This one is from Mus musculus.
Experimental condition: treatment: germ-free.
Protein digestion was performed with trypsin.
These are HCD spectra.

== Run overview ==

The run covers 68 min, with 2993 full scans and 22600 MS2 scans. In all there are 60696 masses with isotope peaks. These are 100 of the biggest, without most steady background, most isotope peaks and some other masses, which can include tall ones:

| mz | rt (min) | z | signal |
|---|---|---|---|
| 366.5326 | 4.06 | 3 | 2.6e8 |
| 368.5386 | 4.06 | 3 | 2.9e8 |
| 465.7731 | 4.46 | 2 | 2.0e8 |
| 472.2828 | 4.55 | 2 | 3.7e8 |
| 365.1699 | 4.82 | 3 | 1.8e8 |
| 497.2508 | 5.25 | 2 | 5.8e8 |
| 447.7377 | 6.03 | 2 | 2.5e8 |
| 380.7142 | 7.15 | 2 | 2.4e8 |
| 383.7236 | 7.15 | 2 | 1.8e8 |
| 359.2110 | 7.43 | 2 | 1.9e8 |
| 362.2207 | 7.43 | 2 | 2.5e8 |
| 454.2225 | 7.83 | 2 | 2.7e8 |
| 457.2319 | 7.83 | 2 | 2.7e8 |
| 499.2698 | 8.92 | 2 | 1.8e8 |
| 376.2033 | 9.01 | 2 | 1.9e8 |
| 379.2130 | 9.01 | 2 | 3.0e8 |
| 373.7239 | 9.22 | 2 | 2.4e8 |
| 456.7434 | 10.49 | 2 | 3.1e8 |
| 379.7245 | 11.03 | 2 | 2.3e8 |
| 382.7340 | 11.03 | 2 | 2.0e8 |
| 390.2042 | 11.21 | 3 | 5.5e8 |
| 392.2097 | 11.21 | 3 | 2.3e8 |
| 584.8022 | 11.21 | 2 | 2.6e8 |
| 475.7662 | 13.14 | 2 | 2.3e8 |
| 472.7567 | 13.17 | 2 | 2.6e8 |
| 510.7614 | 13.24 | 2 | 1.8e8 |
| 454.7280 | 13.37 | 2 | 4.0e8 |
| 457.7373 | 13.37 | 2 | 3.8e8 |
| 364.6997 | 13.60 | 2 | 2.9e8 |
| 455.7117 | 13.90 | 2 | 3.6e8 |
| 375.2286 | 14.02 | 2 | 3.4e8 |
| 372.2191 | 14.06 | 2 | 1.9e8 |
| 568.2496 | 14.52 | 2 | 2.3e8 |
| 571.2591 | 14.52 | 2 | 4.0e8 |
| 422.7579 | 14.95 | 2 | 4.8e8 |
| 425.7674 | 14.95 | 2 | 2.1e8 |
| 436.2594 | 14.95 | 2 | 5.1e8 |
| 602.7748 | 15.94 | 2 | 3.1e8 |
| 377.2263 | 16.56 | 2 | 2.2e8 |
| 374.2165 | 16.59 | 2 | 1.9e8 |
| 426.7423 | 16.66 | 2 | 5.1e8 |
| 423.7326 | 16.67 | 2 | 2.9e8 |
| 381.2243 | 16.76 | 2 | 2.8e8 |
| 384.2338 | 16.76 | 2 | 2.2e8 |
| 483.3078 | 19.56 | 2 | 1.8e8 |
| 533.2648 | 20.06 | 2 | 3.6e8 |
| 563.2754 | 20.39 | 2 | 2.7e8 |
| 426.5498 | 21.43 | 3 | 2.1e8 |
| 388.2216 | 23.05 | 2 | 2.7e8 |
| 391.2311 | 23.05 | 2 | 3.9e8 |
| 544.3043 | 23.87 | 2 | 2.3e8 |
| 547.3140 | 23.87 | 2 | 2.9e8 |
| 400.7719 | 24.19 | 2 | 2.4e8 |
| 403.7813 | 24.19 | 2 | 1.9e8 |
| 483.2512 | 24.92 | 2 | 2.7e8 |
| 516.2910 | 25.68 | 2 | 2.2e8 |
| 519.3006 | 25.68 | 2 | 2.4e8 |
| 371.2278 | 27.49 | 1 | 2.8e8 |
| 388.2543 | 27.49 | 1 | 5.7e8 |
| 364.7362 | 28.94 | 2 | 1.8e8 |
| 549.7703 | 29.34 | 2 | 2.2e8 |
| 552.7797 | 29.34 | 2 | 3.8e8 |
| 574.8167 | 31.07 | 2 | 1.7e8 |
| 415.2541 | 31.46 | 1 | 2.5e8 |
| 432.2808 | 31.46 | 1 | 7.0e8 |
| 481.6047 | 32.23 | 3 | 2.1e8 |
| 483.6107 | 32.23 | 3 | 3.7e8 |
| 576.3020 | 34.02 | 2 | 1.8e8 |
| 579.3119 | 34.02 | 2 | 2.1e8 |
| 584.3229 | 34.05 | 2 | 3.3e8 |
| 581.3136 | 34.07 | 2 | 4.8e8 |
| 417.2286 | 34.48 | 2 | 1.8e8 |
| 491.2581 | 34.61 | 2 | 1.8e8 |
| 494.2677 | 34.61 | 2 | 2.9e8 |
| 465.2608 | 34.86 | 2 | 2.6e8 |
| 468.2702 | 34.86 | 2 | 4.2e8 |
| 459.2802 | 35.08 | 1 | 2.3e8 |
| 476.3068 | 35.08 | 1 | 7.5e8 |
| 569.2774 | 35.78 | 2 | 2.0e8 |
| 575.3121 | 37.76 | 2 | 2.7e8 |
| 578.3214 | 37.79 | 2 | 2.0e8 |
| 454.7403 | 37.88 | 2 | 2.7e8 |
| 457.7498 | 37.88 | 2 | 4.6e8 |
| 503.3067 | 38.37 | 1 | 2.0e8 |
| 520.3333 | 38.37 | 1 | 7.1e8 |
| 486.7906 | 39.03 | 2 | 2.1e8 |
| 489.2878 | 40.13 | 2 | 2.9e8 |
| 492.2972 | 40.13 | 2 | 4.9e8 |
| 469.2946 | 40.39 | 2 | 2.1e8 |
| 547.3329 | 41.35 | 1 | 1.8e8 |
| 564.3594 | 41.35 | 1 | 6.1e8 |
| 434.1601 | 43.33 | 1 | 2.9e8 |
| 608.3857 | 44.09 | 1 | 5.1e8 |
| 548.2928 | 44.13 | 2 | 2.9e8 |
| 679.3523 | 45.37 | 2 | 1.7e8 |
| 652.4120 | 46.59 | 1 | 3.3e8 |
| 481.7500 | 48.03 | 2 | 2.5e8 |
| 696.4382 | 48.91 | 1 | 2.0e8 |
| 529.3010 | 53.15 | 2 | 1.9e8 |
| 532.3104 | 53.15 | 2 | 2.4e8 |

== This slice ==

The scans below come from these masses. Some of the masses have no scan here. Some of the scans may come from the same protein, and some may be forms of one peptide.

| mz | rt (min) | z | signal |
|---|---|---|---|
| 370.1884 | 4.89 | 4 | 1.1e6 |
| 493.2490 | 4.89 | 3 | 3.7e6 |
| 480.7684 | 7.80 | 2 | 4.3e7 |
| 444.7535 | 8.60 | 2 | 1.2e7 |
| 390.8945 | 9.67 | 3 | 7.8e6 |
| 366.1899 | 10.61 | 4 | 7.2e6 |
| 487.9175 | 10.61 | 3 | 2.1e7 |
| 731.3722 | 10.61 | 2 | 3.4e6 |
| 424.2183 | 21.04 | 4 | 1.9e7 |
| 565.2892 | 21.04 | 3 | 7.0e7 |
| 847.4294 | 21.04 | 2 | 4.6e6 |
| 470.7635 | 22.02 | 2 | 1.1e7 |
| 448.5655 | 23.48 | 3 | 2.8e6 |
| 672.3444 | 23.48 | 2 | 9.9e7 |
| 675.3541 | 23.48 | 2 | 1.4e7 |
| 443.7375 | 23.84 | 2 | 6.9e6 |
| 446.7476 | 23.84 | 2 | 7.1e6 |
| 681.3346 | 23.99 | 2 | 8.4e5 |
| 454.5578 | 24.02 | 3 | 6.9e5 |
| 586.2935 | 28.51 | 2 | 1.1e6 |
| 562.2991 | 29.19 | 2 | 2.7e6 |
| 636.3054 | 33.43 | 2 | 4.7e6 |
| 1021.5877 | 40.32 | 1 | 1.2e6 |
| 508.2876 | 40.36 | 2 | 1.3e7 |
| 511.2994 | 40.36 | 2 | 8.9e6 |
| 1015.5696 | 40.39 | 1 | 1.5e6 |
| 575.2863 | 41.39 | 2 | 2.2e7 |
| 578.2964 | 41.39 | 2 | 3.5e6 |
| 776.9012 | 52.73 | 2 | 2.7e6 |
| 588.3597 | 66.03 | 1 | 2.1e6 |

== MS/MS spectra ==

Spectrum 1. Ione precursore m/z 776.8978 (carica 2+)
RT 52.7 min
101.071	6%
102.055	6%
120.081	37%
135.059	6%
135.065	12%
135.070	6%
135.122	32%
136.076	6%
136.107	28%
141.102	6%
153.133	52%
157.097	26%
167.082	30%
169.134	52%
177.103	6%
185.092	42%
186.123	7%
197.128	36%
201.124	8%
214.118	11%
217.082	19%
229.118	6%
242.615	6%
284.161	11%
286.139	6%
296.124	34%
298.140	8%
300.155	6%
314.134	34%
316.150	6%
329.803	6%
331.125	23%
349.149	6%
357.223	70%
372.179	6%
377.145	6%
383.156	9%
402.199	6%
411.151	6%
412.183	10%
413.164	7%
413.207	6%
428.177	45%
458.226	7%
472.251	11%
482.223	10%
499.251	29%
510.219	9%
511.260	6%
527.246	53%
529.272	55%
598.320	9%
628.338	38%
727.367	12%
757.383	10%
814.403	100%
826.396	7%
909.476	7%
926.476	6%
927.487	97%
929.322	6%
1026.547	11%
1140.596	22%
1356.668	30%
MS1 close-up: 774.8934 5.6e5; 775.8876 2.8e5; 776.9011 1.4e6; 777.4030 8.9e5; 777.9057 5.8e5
Potential peptides:
1. VPSENVLGEVGDGFK[+6.0201] [99%]
From: Very long-chain specific acyl-CoA dehydrogenase, mitochondrial (Acadvl, P50544)
Fragment matches: 814.403: y_8; 927.487: y_9; 357.223: y_3; 529.272: y_5; 527.246: b_5; 169.134: a_2; 153.133: y_1; 428.177: PSEN internal; 185.092: PS internal; 628.338: y_6; 120.081: imm(F); 197.128: b_2; 314.134: PSE internal; 296.124: PSE-18 internal; 135.122: y_1-18; 1356.668: y_13; 167.082: PS-18 internal; 499.251: a_5; 136.107: y_1-17; 157.097: VG internal; 331.125: SEN internal; 1140.596: y_11; 217.082: SE internal; 727.367: y_14^2+; 284.161: b_3; 472.251: y_4; 214.118: NV internal; 1026.547: y_10; 757.383: y_7; 510.219: b_5-17; 201.124: EV-28 internal; 186.123: NV-28 internal; 909.476: y_9-18; 102.055: imm(E); 511.260: y_5-18; 413.207: b_4; 286.139: GEV internal; 229.118: EV internal; 300.155: LGE internal; 377.145: GDGF internal

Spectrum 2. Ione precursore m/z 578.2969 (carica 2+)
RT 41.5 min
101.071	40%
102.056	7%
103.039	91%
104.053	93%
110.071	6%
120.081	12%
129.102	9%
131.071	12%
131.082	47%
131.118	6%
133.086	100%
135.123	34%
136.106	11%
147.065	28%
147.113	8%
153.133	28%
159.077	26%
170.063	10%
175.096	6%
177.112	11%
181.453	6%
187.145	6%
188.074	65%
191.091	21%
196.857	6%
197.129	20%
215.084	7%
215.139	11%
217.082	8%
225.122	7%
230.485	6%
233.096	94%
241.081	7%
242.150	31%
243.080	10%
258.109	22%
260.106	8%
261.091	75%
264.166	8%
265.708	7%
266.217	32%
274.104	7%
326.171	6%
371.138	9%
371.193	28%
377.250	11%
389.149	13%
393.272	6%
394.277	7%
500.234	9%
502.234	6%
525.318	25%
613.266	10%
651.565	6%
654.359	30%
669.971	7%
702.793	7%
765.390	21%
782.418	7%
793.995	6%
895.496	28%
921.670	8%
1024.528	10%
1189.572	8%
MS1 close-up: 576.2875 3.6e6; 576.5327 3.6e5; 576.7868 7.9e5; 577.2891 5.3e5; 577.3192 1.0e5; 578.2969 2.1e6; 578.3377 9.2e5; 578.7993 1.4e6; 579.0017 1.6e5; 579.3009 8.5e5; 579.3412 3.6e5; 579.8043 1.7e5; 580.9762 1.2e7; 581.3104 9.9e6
Potential peptides:
1. MELQEMQLK[+6.0201] [99%]
From: Tropomyosin beta chain (Tpm2, P58774)
Fragment matches: 233.096: a_2; 104.053: imm(M); 261.091: b_2; 101.071: imm(Q); 135.123: y_1-18; 266.217: y_2; 654.359: y_5; 153.133: y_1; 371.193: ELQ internal; 895.496: y_7; 525.318: y_4; 765.390: y_6-17; 389.149: QEM internal; 136.106: y_1-17; 377.250: y_3-17; 613.266: b_5-18; 243.080: b_2-18; 500.234: ELQE internal; 371.138: QEM-18 internal; 782.418: y_6; 102.056: imm(E); 394.277: y_3; 502.234: b_4

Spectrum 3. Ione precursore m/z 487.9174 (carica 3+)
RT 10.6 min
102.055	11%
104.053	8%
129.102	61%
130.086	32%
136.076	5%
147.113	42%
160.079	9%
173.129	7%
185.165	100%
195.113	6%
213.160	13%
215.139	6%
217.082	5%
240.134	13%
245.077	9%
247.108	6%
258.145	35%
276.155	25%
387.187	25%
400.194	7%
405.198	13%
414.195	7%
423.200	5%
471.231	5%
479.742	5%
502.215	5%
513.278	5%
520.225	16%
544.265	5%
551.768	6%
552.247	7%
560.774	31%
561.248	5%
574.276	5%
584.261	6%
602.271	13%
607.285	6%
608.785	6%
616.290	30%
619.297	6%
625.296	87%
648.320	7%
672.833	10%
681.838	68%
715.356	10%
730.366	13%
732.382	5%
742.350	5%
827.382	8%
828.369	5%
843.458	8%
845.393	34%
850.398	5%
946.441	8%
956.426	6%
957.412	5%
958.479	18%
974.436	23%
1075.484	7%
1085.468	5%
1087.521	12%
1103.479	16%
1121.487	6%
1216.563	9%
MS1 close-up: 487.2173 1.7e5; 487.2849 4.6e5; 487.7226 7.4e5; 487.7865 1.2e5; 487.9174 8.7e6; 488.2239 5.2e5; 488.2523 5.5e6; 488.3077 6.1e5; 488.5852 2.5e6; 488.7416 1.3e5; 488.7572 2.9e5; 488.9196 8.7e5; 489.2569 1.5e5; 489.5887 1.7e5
Potential peptides:
1. VIENRAMKDEEK [99%]
From: Tropomyosin beta chain (Tpm2, P58774) (or a close relative)
Fragment matches: 185.165: a_2; 625.296: y_10^2+; 681.838: y_11^2+; 129.102: y_1-18; 147.113: y_1; 258.145: y_2-18; 130.086: y_1-17; 560.774: y_9^2+; 616.290: y_10-18^2+; 276.155: y_2; 387.187: y_3-18; 520.225: y_4; 405.198: y_3; 213.160: b_2; 102.055: imm(E); 672.833: y_11-18^2+; 245.077: DE internal; 104.053: imm(M); 648.320: y_5; 400.194: ENR internal; 551.768: y_9-18^2+; 513.278: IENR internal; 217.082: DE-28 internal; 471.231: ENRA internal; 850.398: y_7; 502.215: y_4-18

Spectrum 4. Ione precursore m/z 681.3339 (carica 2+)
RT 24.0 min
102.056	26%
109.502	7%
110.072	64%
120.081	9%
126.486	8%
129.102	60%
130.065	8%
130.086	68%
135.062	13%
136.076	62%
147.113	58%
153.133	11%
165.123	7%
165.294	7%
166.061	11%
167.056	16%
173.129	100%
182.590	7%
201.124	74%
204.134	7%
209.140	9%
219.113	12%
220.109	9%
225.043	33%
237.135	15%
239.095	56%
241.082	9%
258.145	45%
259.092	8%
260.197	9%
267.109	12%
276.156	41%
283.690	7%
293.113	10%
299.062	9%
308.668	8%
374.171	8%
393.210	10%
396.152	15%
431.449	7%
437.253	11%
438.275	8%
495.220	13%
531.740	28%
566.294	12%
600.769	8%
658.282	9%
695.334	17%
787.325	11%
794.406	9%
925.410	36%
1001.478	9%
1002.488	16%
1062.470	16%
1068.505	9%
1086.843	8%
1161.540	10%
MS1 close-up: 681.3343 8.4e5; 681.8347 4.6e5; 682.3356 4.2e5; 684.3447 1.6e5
Potential peptides:
1. SIVHEEVYEEK [99%]
From: Seminal vesicle secretory protein 6 (Svs6, Q64356)
Fragment matches: 173.129: a_2; 201.124: b_2; 130.086: y_1-17; 110.072: imm(H); 136.076: imm(Y); 129.102: y_1-18; 147.113: y_1; 258.145: y_2-18; 276.156: y_2; 925.410: y_7; 531.740: y_8^2+; 102.056: imm(E); 695.334: b_6; 1062.470: y_8; 396.152: HEE internal; 237.135: VH internal; 495.220: VHEE internal; 267.109: HE internal; 566.294: b_5; 437.253: b_4; 293.113: YE internal; 1161.540: y_9; 794.406: b_7; 241.082: EE-18 internal; 209.140: VH-28 internal; 1068.505: b_9-18; 259.092: EE internal

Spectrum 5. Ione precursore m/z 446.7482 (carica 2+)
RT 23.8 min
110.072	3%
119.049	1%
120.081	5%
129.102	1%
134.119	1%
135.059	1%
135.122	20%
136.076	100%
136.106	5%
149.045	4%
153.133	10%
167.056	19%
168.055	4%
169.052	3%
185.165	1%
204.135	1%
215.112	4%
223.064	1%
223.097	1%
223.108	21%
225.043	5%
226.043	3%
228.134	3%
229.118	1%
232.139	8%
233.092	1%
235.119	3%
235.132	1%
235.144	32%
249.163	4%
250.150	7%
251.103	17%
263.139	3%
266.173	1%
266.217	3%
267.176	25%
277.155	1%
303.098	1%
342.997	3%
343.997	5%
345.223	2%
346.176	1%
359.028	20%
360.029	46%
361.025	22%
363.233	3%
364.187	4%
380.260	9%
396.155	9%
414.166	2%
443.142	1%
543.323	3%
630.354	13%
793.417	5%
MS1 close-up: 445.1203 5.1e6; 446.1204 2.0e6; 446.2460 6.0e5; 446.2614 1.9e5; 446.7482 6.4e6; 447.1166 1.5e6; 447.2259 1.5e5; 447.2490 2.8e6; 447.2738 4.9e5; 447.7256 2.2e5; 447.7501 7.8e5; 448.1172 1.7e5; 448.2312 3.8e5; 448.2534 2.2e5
Potential peptides:
1. VYSYLNK[+6.0201] [99%]
From: NPC intracellular cholesterol transporter 2 (Npc2, Q9Z0J0)
Fragment matches: 136.076: imm(Y); 235.144: a_2; 267.176: y_2; 223.108: YS-28 internal; 135.122: y_1-18; 251.103: YS internal; 630.354: y_5; 153.133: y_1; 380.260: y_3; 396.155: YSY-18 internal; 250.150: y_2-17; 793.417: y_6; 136.106: y_1-17; 364.187: SYL internal; 249.163: y_2-18; 263.139: b_2; 543.323: y_4; 363.233: y_3-17; 228.134: LN internal; 414.166: YSY internal; 277.155: YL internal; 233.092: YS-18 internal; 346.176: SYL-18 internal

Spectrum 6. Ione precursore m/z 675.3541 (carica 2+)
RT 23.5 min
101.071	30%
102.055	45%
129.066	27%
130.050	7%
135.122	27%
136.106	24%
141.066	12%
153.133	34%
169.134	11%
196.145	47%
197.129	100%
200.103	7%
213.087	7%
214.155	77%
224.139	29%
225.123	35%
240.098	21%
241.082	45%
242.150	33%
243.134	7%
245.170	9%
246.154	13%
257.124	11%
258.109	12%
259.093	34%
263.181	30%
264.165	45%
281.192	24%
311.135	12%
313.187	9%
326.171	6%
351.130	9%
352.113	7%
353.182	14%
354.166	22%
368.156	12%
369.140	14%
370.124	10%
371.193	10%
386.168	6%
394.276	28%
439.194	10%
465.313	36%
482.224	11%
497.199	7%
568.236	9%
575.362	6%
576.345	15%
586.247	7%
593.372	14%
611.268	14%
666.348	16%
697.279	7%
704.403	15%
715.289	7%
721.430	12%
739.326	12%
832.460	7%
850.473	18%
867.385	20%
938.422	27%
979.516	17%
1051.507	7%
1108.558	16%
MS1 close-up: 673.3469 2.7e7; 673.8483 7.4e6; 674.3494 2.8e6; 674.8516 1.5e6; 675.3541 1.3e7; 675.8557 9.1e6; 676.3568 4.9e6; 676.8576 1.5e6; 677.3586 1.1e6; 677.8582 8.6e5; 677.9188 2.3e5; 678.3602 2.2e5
Potential peptides:
1. QLEEEQQALQK[+6.0201] [99%]
From: Tropomyosin beta chain (Tpm2, P58774)
Fragment matches: 214.155: a_2; 264.165: y_2-17; 102.055: imm(E); 241.082: EE-18 internal; 465.313: y_4; 225.123: b_2-17; 153.133: y_1; 259.093: EE internal; 242.150: b_2; 263.181: y_2-18; 101.071: a_1; 224.139: b_2-18; 394.276: y_3; 938.422: b_8-18; 135.122: y_1-18; 136.106: y_1-17; 281.192: y_2; 354.166: b_3-17; 240.098: EQ-18 internal; 867.385: b_7-18; 850.473: y_7; 979.516: y_8; 1108.558: y_9; 666.348: p-18^2+; 704.403: y_6-17; 576.345: y_5-17; 611.268: b_5-18; 353.182: b_3-18; 593.372: y_5; 739.326: b_6-18; 368.156: EQQ-18 internal; 258.109: EQ internal; 721.430: y_6; 482.224: b_4-18; 257.124: QQ internal; 371.193: b_3; 313.187: QAL internal; 1051.507: b_9-18; 200.103: QA internal; 832.460: y_7-18; 243.134: LE internal; 386.168: EQQ internal

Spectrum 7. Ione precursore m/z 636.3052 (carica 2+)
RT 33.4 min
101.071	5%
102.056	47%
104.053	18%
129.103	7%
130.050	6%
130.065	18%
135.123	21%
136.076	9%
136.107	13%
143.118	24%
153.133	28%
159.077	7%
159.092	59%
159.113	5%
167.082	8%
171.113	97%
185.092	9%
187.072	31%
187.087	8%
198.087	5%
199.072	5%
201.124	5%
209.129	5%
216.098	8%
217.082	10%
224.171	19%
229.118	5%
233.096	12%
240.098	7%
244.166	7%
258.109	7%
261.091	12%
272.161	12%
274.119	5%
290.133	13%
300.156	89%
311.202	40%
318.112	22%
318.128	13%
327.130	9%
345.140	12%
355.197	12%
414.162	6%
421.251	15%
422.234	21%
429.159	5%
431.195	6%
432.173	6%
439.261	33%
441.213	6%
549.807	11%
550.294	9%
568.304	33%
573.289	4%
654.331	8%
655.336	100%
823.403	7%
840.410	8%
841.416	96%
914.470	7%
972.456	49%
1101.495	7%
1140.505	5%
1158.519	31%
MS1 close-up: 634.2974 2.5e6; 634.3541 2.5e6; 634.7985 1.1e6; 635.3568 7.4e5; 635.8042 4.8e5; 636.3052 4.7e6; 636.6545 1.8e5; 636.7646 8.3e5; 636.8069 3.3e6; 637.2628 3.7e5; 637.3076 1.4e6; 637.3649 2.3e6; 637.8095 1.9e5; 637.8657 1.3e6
Potential peptides:
1. LGEMWSEQSAK[+6.0201] [99%]
From: High mobility group protein B2 (Hmgb2, P30681)
Fragment matches: 655.336: y_6; 171.113: b_2; 841.416: y_7; 300.156: b_3; 159.092: imm(W); 972.456: y_8; 102.056: imm(E); 311.202: y_3; 568.304: y_5; 439.261: y_4; 1158.519: y_10; 187.072: GE internal; 153.133: y_1; 143.118: a_2; 318.112: GEM internal; 135.123: y_1-18; 422.234: y_4-17; 224.171: y_2; 104.053: imm(M); 421.251: y_4-18; 318.128: MW internal; 136.107: y_1-17; 290.133: MW-28 internal; 233.096: EM-28 internal; 272.161: a_3; 345.140: SEQ internal; 261.091: EM internal; 217.082: SE internal; 327.130: SEQ-18 internal; 550.294: y_5-18; 216.098: QS internal; 240.098: EQ-18 internal; 823.403: y_7-18; 159.077: SA internal; 258.109: EQ internal; 1101.495: y_9; 432.173: SEQS internal; 431.195: b_4; 198.087: QS-18 internal; 101.071: imm(Q); 199.072: SE-18 internal; 274.119: WS internal; 1140.505: y_10-18

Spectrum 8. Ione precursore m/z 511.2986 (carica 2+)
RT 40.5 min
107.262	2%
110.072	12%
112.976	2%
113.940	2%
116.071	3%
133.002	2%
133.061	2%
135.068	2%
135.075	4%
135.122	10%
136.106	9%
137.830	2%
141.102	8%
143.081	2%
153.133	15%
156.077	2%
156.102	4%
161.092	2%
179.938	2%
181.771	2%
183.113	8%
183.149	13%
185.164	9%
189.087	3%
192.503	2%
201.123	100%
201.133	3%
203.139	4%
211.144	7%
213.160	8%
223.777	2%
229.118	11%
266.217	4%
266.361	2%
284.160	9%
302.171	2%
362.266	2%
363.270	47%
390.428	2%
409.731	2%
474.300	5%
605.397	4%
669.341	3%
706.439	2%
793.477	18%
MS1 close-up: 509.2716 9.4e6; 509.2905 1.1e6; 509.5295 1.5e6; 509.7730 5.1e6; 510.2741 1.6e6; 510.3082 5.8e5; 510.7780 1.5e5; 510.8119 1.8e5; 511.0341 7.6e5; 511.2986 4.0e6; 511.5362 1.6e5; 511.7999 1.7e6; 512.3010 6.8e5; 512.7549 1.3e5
Potential peptides:
1. DLSTIEPLK[+6.0201] [95%]
From: Acidic leucine-rich nuclear phosphoprotein 32 family member A (Anp32a, O35381) (or a close relative)
Fragment matches: 201.123: a_2; 363.270: y_3; 793.477: y_7; 153.133: y_1; 183.149: PL-28 internal; 229.118: b_2; 135.122: y_1-18; 284.160: LST-18 internal; 136.106: y_1-17; 211.144: PL internal; 474.300: y_4-18; 605.397: y_5; 266.217: y_2; 189.087: ST internal; 161.092: ST-28 internal; 706.439: y_6; 302.171: LST internal

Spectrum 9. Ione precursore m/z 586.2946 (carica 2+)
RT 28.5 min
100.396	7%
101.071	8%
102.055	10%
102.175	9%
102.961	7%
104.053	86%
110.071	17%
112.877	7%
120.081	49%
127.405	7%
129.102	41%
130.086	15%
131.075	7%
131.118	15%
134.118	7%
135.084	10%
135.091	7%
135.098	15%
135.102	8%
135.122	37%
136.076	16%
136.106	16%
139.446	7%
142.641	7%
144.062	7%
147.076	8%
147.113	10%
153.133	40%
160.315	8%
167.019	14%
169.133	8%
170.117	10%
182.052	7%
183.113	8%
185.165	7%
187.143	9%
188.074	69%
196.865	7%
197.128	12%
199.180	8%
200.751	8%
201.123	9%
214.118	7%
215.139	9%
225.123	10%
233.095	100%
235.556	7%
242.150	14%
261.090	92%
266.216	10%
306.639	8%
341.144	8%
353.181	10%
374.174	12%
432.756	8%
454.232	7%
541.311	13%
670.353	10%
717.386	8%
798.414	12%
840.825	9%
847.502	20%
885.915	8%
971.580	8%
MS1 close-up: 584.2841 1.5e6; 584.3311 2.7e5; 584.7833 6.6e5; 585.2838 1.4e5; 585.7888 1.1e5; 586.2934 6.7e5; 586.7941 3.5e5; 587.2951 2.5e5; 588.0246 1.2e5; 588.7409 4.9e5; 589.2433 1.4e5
Compared with scan 2, this peptide measures about 16.00 Da heavier. The peaks in common include scan 2's b_2, y_1 and y_2. Moved by the same mass: scan 2's y_4 to 541.311, y_5 to 670.353, y_6 to 798.414.
Potential peptides:
1. MELQEM[+15.9949]QLK[+6.0201] [99%]
From: Tropomyosin beta chain (Tpm2, P58774)
Fragment matches: 233.095: a_2; 261.090: b_2; 104.053: imm(M); 153.133: y_1; 135.122: y_1-18; 847.502: y_7-64; 136.106: y_1-17; 541.311: y_4; 374.174: b_3; 798.414: y_6; 670.353: y_5; 102.055: imm(E); 266.216: y_2; 101.071: imm(Q)

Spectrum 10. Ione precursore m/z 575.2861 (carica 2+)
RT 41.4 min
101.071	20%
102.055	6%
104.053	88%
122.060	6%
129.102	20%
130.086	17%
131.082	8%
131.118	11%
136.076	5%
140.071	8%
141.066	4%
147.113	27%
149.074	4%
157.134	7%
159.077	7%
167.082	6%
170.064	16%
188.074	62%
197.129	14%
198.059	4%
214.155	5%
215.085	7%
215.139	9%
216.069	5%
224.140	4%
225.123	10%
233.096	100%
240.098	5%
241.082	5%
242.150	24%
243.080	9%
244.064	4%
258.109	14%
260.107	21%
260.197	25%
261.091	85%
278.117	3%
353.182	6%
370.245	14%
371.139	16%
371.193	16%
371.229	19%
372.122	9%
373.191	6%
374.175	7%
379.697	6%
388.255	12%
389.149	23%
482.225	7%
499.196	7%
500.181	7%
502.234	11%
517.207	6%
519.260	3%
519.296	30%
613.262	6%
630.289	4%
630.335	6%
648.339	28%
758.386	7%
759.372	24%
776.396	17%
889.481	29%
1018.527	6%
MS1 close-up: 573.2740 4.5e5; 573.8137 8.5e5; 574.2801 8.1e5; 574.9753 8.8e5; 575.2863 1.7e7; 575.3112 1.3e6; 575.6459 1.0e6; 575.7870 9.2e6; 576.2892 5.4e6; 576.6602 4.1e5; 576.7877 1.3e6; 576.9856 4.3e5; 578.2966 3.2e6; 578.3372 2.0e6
Against scan 2, this peptide measures about 6.02 Da lighter. Recurring here: that scan's b_2 and b_4. Shifted by that mass: scan 2's y_1 to 147.113, y_2 to 260.197, y_3 to 388.255, y_4 to 519.296, y_5 to 648.339.
Potential peptides:
1. MELQEMQLK [99%]
From: Tropomyosin beta chain (Tpm2, P58774)
Fragment matches: 233.096: a_2; 104.053: imm(M); 261.091: b_2; 519.296: y_4; 889.481: y_7; 648.339: y_5; 147.113: y_1; 260.197: y_2; 759.372: y_6-17; 242.150: LQ internal; 389.149: QEM internal; 260.107: MQ internal; 101.071: imm(Q); 129.102: y_1-18; 371.229: y_3-17; 776.396: y_6; 130.086: y_1-17; 371.139: QEM-18 internal; 371.193: ELQ internal; 370.245: y_3-18; 258.109: QE internal; 388.255: y_3; 502.234: b_4; 243.080: b_2-18; 758.386: y_6-18; 374.175: b_3; 517.207: QEMQ internal; 353.182: ELQ-18 internal; 373.191: MQL internal; 613.262: b_5-18; 379.697: y_6-18^2+; 102.055: imm(E); 1018.527: y_8; 240.098: QE-18 internal; 214.155: LQ-28 internal

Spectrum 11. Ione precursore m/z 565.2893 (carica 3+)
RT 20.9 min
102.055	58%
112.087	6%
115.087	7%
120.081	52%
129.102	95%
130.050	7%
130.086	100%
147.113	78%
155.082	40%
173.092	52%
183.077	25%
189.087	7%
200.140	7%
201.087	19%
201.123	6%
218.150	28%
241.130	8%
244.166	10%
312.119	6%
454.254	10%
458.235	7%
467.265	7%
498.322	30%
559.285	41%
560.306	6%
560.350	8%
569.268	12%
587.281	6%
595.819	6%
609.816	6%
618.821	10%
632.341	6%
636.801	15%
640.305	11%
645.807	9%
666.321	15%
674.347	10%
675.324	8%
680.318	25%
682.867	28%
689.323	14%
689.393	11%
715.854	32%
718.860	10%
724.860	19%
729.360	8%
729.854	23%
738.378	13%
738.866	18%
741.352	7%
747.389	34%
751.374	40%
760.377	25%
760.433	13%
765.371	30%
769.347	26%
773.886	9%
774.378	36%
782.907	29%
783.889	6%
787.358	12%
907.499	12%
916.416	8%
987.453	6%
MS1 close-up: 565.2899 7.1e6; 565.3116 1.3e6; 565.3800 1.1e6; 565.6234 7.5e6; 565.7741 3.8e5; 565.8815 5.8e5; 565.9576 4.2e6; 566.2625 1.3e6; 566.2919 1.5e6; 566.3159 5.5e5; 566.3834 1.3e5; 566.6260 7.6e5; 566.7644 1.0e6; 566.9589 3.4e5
Potential peptides:
1. EAETRAEFAERSVAK [99%]
From: Tropomyosin beta chain (Tpm2, P58774) (or a close relative)
Fragment matches: 130.086: y_1-17; 129.102: y_1-18; 147.113: y_1; 102.055: a_1; 173.092: a_2; 120.081: imm(F); 559.285: p-18^3+; 774.378: b_14^2+; 747.389: y_13^2+; 765.371: b_14-18^2+; 782.907: y_14^2+; 682.867: y_12^2+; 218.150: y_2; 769.347: b_7-18; 680.318: b_12-18^2+; 183.077: b_2-18; 729.854: b_13-18^2+; 201.087: b_2; 636.801: b_11-18^2+; 689.323: b_12^2+; 760.433: y_7; 738.378: y_13-18^2+; 787.358: b_7; 569.268: b_5-18; 907.499: y_8; 689.393: y_6; 640.305: b_6-18; 454.254: y_8^2+; 645.807: b_11^2+; 916.416: b_8-18; 560.350: y_5; 200.140: y_2-18; 458.235: AETR internal; 112.087: imm(R-17); 312.119: b_3-18; 632.341: y_11^2+; 201.123: y_2-17; 987.453: b_9-18; 587.281: b_5

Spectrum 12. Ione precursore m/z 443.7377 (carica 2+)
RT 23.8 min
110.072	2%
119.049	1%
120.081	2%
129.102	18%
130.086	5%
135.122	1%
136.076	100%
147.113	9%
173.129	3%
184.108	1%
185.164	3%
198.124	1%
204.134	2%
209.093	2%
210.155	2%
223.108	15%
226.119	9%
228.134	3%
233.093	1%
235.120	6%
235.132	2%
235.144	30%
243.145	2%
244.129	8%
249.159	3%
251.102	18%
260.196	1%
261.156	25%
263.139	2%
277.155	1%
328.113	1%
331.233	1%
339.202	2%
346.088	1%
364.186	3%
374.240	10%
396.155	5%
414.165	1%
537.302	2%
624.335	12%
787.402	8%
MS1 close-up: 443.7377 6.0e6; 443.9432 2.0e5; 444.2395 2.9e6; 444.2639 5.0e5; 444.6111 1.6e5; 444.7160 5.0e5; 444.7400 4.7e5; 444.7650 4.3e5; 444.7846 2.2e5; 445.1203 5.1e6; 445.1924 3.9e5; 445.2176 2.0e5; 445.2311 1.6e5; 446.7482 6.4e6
Relative to scan 5, this peptide measures about 6.02 Da lighter. The peaks in common include scan 5's b_2. Shifted by that mass: scan 5's y_1 to 147.113, y_2 to 261.156, y_3 to 374.240, y_4 to 537.302, y_5 to 624.335.
Potential peptides:
1. VYSYLNK [99%]
From: NPC intracellular cholesterol transporter 2 (Npc2, Q9Z0J0)
Fragment matches: 136.076: imm(Y); 235.144: a_2; 261.156: y_2; 129.102: y_1-18; 251.102: YS internal; 223.108: YS-28 internal; 624.335: y_5; 374.240: y_3; 147.113: y_1; 787.402: y_6; 244.129: y_2-17; 130.086: y_1-17; 396.155: YSY-18 internal; 364.186: SYL internal; 228.134: LN internal; 249.159: YL-28 internal; 243.145: y_2-18; 263.139: b_2; 537.302: y_4; 414.165: YSY internal; 233.093: YS-18 internal; 277.155: YL internal

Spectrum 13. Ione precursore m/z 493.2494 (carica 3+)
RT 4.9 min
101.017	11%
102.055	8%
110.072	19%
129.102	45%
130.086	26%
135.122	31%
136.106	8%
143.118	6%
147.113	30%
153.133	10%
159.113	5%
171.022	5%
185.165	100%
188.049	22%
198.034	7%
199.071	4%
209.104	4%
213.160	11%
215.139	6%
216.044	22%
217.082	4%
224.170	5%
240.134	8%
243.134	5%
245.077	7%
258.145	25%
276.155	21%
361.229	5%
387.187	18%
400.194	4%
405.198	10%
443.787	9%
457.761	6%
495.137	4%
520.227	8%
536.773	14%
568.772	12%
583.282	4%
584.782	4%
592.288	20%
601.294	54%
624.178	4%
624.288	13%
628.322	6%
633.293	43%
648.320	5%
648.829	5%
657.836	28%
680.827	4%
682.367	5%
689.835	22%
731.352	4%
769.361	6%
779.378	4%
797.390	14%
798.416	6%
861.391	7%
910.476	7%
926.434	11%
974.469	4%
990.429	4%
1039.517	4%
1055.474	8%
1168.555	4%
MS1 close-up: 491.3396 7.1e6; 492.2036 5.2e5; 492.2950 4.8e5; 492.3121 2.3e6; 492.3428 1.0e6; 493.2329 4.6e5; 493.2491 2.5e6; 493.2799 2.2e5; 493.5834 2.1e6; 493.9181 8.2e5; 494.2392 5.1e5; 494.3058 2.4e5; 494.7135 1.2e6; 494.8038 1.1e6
Compared with scan 3, this peptide measures about 16.00 Da heavier. Recurring here: scan 3's b_2, y_1, y_2, y_3, y_4 and y_5. Moved by the same mass, divided by the ion's charge: scan 3's y_9^2+ to 568.772, y_10^2+ to 633.293, y_11^2+ to 689.835.
Potential peptides:
1. VIENRAM[+15.9949]KDEEK [99%]
From: Tropomyosin beta chain (Tpm2, P58774) (or a close relative)
Fragment matches: 185.165: a_2; 601.294: y_10-64^2+; 129.102: y_1-18; 633.293: y_10^2+; 147.113: y_1; 657.836: y_11-64^2+; 130.086: y_1-17; 258.145: y_2-18; 689.835: y_11^2+; 276.155: y_2; 387.187: y_3-18; 536.773: y_9-64^2+; 624.288: y_10-18^2+; 568.772: y_9^2+; 213.160: b_2; 405.198: y_3; 520.227: y_4; 102.055: imm(E); 245.077: DE internal; 215.139: IE-28 internal; 243.134: IE internal; 648.320: y_5; 217.082: DE-28 internal; 400.194: ENR internal; 731.352: y_6-64; 680.827: y_11-18^2+

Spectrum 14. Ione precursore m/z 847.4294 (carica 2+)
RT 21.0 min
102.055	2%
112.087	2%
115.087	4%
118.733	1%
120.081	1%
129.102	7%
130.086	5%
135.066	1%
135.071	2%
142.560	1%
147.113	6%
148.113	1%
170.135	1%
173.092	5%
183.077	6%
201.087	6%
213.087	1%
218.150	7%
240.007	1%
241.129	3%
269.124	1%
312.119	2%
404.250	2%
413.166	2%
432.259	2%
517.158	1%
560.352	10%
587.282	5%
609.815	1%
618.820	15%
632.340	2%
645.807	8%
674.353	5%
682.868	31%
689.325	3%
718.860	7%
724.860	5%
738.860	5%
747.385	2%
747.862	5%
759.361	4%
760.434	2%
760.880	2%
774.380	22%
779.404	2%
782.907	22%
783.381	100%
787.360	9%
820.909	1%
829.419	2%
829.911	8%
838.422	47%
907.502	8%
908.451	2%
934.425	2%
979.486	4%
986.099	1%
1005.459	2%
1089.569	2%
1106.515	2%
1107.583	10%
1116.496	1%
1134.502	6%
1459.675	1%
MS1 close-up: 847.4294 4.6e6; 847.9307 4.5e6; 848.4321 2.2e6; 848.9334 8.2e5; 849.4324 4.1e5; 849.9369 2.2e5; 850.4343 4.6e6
The same neutral mass as scan 11, at another charge and at about the same time. Recurring here: scan 11's y_2, y_5, y_7, y_8, y_11^2+, y_12^2+, y_13^2+ and y_14^2+.
Potential peptides:
1. EAETRAEFAERSVAK [99%]
From: Tropomyosin beta chain (Tpm2, P58774) (or a close relative)
Fragment matches: 838.422: p-18^2+; 682.868: y_12^2+; 774.380: b_14^2+; 782.907: y_14^2+; 1107.583: y_10; 560.352: y_5; 787.360: b_7; 907.502: y_8; 645.807: b_11^2+; 218.150: y_2; 129.102: y_1-18; 183.077: b_2-18; 147.113: y_1; 201.087: b_2; 1134.502: b_10; 587.282: b_5; 130.086: y_1-17; 674.353: y_12-17^2+; 173.092: a_2; 738.860: b_13^2+; 759.361: a_7; 689.325: b_12^2+; 312.119: b_3-18; 102.055: a_1; 404.250: y_4; 1005.459: b_9; 632.340: y_11^2+; 747.385: y_13^2+; 1106.515: a_10; 413.166: b_4-18; 760.434: y_7; 934.425: b_8; 112.087: imm(R-17); 1089.569: y_10-18; 1459.675: b_13-17; 120.081: imm(F); 1116.496: b_10-18

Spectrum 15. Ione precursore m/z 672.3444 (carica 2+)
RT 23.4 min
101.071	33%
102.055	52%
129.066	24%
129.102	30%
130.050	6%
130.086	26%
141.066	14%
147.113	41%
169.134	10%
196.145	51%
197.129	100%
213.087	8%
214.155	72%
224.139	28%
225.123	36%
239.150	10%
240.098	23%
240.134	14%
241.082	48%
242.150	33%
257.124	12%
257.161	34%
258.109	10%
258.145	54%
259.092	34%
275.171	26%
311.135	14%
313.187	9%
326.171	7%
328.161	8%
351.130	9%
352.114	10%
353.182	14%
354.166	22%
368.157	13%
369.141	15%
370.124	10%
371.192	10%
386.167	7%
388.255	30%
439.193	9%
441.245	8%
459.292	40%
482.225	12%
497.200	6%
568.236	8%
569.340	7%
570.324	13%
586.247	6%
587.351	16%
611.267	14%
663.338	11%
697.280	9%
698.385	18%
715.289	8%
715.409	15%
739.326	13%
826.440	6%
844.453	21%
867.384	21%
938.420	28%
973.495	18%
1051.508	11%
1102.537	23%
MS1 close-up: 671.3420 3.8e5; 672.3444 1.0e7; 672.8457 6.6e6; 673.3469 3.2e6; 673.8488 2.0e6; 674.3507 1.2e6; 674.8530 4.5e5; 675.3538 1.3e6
Compared with scan 6, the neutral mass is about 6.02 Da lighter. The peaks in common include that scan's b_2 and b_3. Moved by the same mass: scan 6's y_1 to 147.113, y_2 to 275.171, y_3 to 388.255, y_4 to 459.292, y_5 to 587.351.
Potential peptides:
1. QLEEEQQALQK [99%]
From: Tropomyosin beta chain (Tpm2, P58774)
Fragment matches: 214.155: a_2; 258.145: y_2-17; 102.055: imm(E); 241.082: EE-18 internal; 147.113: y_1; 459.292: y_4; 225.123: b_2-17; 259.092: EE internal; 257.161: y_2-18; 242.150: b_2; 101.071: a_1; 129.102: y_1-18; 388.255: y_3; 938.420: b_8-18; 224.139: b_2-18; 130.086: y_1-17; 275.171: y_2; 240.098: EQ-18 internal; 1102.537: y_9; 354.166: b_3-17; 867.384: b_7-18; 844.453: y_7; 698.385: y_6-17; 973.495: y_8; 587.351: y_5; 715.409: y_6; 353.182: b_3-18; 611.267: b_5-18; 739.326: b_6-18; 570.324: y_5-17; 368.157: EQQ-18 internal; 482.225: b_4-18; 257.124: QQ internal; 663.338: p-18^2+; 1051.508: b_9-18; 371.192: b_3; 258.109: EQ internal; 313.187: QAL internal; 441.245: QQAL internal; 328.161: QQA internal; 386.167: EQQ internal; 826.440: y_7-18

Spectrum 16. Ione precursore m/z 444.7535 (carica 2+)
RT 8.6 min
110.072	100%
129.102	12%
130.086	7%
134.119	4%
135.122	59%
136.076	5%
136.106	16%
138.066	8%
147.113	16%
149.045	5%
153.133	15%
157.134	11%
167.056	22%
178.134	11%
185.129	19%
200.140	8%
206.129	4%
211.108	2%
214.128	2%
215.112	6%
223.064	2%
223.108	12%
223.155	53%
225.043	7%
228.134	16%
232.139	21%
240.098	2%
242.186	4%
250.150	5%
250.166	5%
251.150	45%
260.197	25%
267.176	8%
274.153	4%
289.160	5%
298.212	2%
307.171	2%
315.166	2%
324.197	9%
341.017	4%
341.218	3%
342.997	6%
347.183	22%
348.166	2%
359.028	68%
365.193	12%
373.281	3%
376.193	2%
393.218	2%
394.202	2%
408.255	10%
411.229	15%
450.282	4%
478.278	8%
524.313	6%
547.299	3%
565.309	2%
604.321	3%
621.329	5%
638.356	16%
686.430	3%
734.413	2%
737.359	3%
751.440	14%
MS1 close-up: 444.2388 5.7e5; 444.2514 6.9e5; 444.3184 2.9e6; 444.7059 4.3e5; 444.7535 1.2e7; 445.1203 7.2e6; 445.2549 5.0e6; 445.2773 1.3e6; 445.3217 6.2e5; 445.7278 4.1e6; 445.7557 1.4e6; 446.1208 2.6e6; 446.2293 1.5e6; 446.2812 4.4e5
Potential peptides:
1. HLNLSGNK[+6.0201] [99%]
From: Acidic leucine-rich nuclear phosphoprotein 32 family member A (Anp32a, O35381) (or a close relative)
Fragment matches: 110.072: imm(H); 135.122: y_1-18; 223.155: a_2; 251.150: b_2; 347.183: b_3-18; 228.134: LN internal; 136.106: y_1-17; 638.356: y_6; 153.133: y_1; 411.229: y_4; 751.440: y_7; 365.193: b_3; 324.197: y_3; 267.176: y_2; 478.278: b_4; 200.140: LN-28 internal; 524.313: y_5; 621.329: y_6-17; 250.150: y_2-17; 274.153: b_5-18^2+; 450.282: a_4; 547.299: b_5-18; 604.321: b_6-18; 341.218: LNL internal; 565.309: b_5; 307.171: y_3-17; 348.166: b_3-17; 394.202: y_4-17; 734.413: y_7-17; 315.166: NLS internal; 393.218: y_4-18

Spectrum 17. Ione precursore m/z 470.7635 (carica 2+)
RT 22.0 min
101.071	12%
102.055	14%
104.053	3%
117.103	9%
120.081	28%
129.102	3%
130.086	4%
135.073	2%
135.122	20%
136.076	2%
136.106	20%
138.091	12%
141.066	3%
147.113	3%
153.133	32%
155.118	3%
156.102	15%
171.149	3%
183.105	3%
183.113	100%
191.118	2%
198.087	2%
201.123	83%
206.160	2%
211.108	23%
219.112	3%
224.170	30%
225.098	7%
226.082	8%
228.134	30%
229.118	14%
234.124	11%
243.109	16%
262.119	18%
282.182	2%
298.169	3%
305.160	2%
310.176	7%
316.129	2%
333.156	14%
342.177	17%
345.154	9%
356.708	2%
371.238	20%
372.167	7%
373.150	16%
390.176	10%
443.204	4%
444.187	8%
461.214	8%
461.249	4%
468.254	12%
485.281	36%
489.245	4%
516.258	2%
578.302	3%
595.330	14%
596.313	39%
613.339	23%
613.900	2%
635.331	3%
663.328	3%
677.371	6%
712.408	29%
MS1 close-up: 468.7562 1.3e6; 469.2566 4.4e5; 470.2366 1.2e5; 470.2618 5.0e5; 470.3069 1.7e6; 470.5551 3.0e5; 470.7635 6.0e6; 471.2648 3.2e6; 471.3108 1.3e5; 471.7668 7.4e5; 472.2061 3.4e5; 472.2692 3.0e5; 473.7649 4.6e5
Potential peptides:
1. EVVQNFAK[+6.0201] [99%]
From: Coactosin-like protein (Cotl1, Q9CQI6)
Fragment matches: 201.123: a_2; 596.313: y_5-17; 485.281: y_4; 153.133: y_1; 224.170: y_2; 228.134: VQ internal; 712.408: y_6; 120.081: imm(F); 613.339: y_5; 211.108: b_2-18; 136.106: y_1-17; 371.238: y_3; 135.122: y_1-18; 262.119: NF internal; 342.177: VQN internal; 243.109: QN internal; 102.055: a_1; 229.118: b_2; 333.156: NFA internal; 468.254: y_4-17; 101.071: imm(Q); 234.124: NF-28 internal; 390.176: QNF internal; 461.214: QNFA internal; 310.176: b_3-18; 489.245: VQNF internal; 219.112: FA internal; 206.160: y_2-18; 356.708: y_6^2+; 191.118: FA-28 internal

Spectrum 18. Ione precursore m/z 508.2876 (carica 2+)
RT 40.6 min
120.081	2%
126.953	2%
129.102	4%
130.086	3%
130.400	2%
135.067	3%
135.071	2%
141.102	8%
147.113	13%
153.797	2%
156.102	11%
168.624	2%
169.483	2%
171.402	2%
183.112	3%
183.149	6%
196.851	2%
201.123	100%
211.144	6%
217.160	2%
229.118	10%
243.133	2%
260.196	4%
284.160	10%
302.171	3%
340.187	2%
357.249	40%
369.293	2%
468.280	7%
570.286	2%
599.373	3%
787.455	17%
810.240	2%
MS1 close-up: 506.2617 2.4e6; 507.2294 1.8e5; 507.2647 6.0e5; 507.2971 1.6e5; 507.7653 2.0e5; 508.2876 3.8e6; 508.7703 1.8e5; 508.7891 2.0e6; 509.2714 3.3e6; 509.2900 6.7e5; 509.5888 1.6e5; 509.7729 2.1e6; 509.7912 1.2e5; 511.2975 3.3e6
Against scan 8, the neutral mass is about 6.02 Da lighter. The peaks in common include that scan's b_2. Moved by the same mass: that scan's y_1 to 147.113, y_2 to 260.196, y_3 to 357.249, y_5 to 599.373, y_7 to 787.455.
Potential peptides:
1. DLSTIEPLK [85%]
2. DISTLEPLK [15%]
From: Acidic leucine-rich nuclear phosphoprotein 32 family member A (Anp32a, O35381) (or a close relative)
Fragment matches (best match): 201.123: a_2; 357.249: y_3; 787.455: y_7; 147.113: y_1; 229.118: b_2; 284.160: LST-18 internal; 468.280: y_4-18; 211.144: PL internal; 183.149: PL-28 internal; 129.102: y_1-18; 260.196: y_2; 302.171: LST internal; 599.373: y_5; 130.086: y_1-17; 243.133: IE internal; 340.187: IEP internal

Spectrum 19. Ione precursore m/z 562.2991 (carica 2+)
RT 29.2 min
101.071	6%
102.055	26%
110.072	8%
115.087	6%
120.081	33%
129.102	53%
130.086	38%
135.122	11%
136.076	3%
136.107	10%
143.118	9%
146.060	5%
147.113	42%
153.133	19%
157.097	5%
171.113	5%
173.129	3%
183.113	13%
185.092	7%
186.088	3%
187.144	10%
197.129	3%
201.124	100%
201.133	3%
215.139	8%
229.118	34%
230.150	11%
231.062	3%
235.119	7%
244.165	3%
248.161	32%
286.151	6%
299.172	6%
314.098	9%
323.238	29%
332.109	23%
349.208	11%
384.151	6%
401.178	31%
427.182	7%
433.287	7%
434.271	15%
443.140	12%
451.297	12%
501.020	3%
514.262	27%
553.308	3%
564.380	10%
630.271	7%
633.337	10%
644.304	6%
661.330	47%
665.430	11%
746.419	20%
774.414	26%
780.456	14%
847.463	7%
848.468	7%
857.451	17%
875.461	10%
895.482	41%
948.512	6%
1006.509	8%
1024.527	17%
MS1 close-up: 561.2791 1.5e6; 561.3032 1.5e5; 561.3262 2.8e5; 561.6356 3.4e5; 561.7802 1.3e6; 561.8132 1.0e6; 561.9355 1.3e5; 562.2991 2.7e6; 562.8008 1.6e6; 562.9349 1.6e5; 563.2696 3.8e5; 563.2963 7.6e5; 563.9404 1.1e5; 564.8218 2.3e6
Potential peptides:
1. VEDDTLQGLK[+6.0201] [99%]
From: Very long-chain specific acyl-CoA dehydrogenase, mitochondrial (Acadvl, P50544)
Fragment matches: 201.124: a_2; 895.482: y_8; 229.118: b_2; 323.238: y_3; 102.055: imm(E); 332.109: DDT internal; 153.133: y_1; 1024.527: y_9; 434.271: y_4-17; 780.456: y_7; 451.297: y_4; 665.430: y_6; 135.122: y_1-18; 136.107: y_1-17; 564.380: y_5; 314.098: DDT-18 internal; 1006.509: y_9-18; 433.287: y_4-18; 101.071: imm(Q); 299.172: LQG internal

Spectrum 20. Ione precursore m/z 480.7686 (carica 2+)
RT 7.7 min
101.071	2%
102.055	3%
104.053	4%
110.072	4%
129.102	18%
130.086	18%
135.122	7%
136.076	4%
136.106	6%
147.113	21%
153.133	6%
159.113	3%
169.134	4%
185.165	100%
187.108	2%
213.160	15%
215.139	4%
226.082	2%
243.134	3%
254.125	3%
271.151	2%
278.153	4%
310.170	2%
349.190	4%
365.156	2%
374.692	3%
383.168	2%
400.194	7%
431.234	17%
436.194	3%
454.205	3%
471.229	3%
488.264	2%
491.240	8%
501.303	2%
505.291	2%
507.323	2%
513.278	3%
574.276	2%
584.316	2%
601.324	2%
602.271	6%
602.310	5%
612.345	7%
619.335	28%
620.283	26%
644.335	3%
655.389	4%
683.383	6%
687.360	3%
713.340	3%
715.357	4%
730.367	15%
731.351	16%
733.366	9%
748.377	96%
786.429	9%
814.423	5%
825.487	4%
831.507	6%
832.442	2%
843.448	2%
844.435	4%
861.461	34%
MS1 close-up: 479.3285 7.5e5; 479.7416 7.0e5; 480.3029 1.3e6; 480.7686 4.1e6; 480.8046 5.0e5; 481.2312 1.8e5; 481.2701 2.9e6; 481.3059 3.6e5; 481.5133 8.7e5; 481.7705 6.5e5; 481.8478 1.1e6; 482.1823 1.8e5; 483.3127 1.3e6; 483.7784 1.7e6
Relative to scan 3, the neutral mass is about 501.21 Da lighter. Recurring here: scan 3's b_2 and y_1. Moved by the same mass, divided by the ion's charge: scan 3's y_7 to 349.190 (y_3 here), y_9^2+ to 310.170 (y_5^2+ here), y_10^2+ to 374.692 (y_6^2+ here), y_11^2+ to 431.234 (y_7^2+ here).
Potential peptides:
1. VIENRAMK [99%]
From: Tropomyosin beta chain (Tpm2, P58774) (or a close relative)
Fragment matches: 185.165: a_2; 748.377: y_6; 861.461: y_7; 619.335: y_5; 147.113: y_1; 129.102: y_1-18; 130.086: y_1-17; 431.234: y_7^2+; 731.351: y_6-17; 213.160: b_2; 730.367: y_6-18; 786.429: a_7; 612.345: b_5; 400.194: ENR internal; 683.383: b_6; 814.423: b_7; 602.310: y_5-17; 655.389: a_6; 844.435: y_7-17; 104.053: imm(M); 278.153: y_2; 349.190: y_3; 215.139: IE-28 internal; 374.692: y_6^2+; 513.278: IENR internal; 471.229: ENRA internal; 243.134: IE internal; 102.055: imm(E); 505.291: y_4; 310.170: y_5^2+; 843.448: y_7-18; 271.151: NR internal; 488.264: y_4-17

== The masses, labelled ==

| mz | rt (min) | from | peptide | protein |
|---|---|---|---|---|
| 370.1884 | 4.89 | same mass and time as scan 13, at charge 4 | VIENRAM[+15.9949]KDEEK | Tpm2 (or a close relative) |
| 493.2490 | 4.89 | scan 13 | VIENRAM[+15.9949]KDEEK | Tpm2 (or a close relative) |
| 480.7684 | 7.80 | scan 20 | VIENRAMK | Tpm2 (or a close relative) |
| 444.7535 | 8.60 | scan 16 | HLNLSGNK[+6.0201] | Anp32a (or a close relative) |
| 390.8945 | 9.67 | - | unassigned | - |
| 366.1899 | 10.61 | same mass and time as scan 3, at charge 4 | VIENRAMKDEEK | Tpm2 (or a close relative) |
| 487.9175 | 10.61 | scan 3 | VIENRAMKDEEK | Tpm2 (or a close relative) |
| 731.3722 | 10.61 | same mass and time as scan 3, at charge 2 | VIENRAMKDEEK | Tpm2 (or a close relative) |
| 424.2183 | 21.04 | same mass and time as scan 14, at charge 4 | EAETRAEFAERSVAK | Tpm2 (or a close relative) |
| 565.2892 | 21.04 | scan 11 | EAETRAEFAERSVAK | Tpm2 (or a close relative) |
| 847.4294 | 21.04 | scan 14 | EAETRAEFAERSVAK | Tpm2 (or a close relative) |
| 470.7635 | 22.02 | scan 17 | EVVQNFAK[+6.0201] | Cotl1 |
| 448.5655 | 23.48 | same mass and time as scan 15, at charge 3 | QLEEEQQALQK | Tpm2 |
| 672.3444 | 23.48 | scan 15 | QLEEEQQALQK | Tpm2 |
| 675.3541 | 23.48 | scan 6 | QLEEEQQALQK[+6.0201] | Tpm2 |
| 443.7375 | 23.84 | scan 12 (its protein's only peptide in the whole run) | VYSYLNK | Npc2 (rests on one peptide) |
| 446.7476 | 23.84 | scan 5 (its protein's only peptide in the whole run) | VYSYLNK[+6.0201] | Npc2 (rests on one peptide) |
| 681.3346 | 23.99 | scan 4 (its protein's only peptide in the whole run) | SIVHEEVYEEK | Svs6 (rests on one peptide) |
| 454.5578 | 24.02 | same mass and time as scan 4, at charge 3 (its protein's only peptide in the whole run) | SIVHEEVYEEK | Svs6 (rests on one peptide) |
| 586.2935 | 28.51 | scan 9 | MELQEM[+15.9949]QLK[+6.0201] | Tpm2 |
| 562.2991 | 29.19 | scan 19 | VEDDTLQGLK[+6.0201] | Acadvl |
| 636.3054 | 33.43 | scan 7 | LGEMWSEQSAK[+6.0201] | Hmgb2 |
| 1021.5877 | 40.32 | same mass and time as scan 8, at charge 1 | DLSTIEPLK[+6.0201] | Anp32a (or a close relative) |
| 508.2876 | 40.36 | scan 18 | DLSTIEPLK | Anp32a (or a close relative) |
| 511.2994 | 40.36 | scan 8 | DLSTIEPLK[+6.0201] | Anp32a (or a close relative) |
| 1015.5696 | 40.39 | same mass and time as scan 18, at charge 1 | DLSTIEPLK | Anp32a (or a close relative) |
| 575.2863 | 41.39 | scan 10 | MELQEMQLK | Tpm2 |
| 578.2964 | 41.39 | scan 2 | MELQEMQLK[+6.0201] | Tpm2 |
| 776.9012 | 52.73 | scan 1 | VPSENVLGEVGDGFK[+6.0201] | Acadvl |
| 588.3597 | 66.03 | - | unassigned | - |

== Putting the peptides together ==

- Scans 1 and 19: 2 peptides of Very long-chain specific acyl-CoA dehydrogenase, mitochondrial (Acadvl, P50544). These scans cover residues 129-138 and 318-332 of its 656 residues.
- Scans 2, 3, 6, 9, 10, 11, 13, 14, 15 and 20: 5 peptides of Tropomyosin beta chain (Tpm2, P58774). These scans cover residues 38-48, 129-149 and 234-248 of its 284 residues. 3 of the peptides could also come from a close relative.
- Scans 8, 16 and 18: 2 peptides of Acidic leucine-rich nuclear phosphoprotein 32 family member A (Anp32a, O35381). These scans cover residues 92-99 and 102-110 of its 247 residues. Each could also come from a close relative.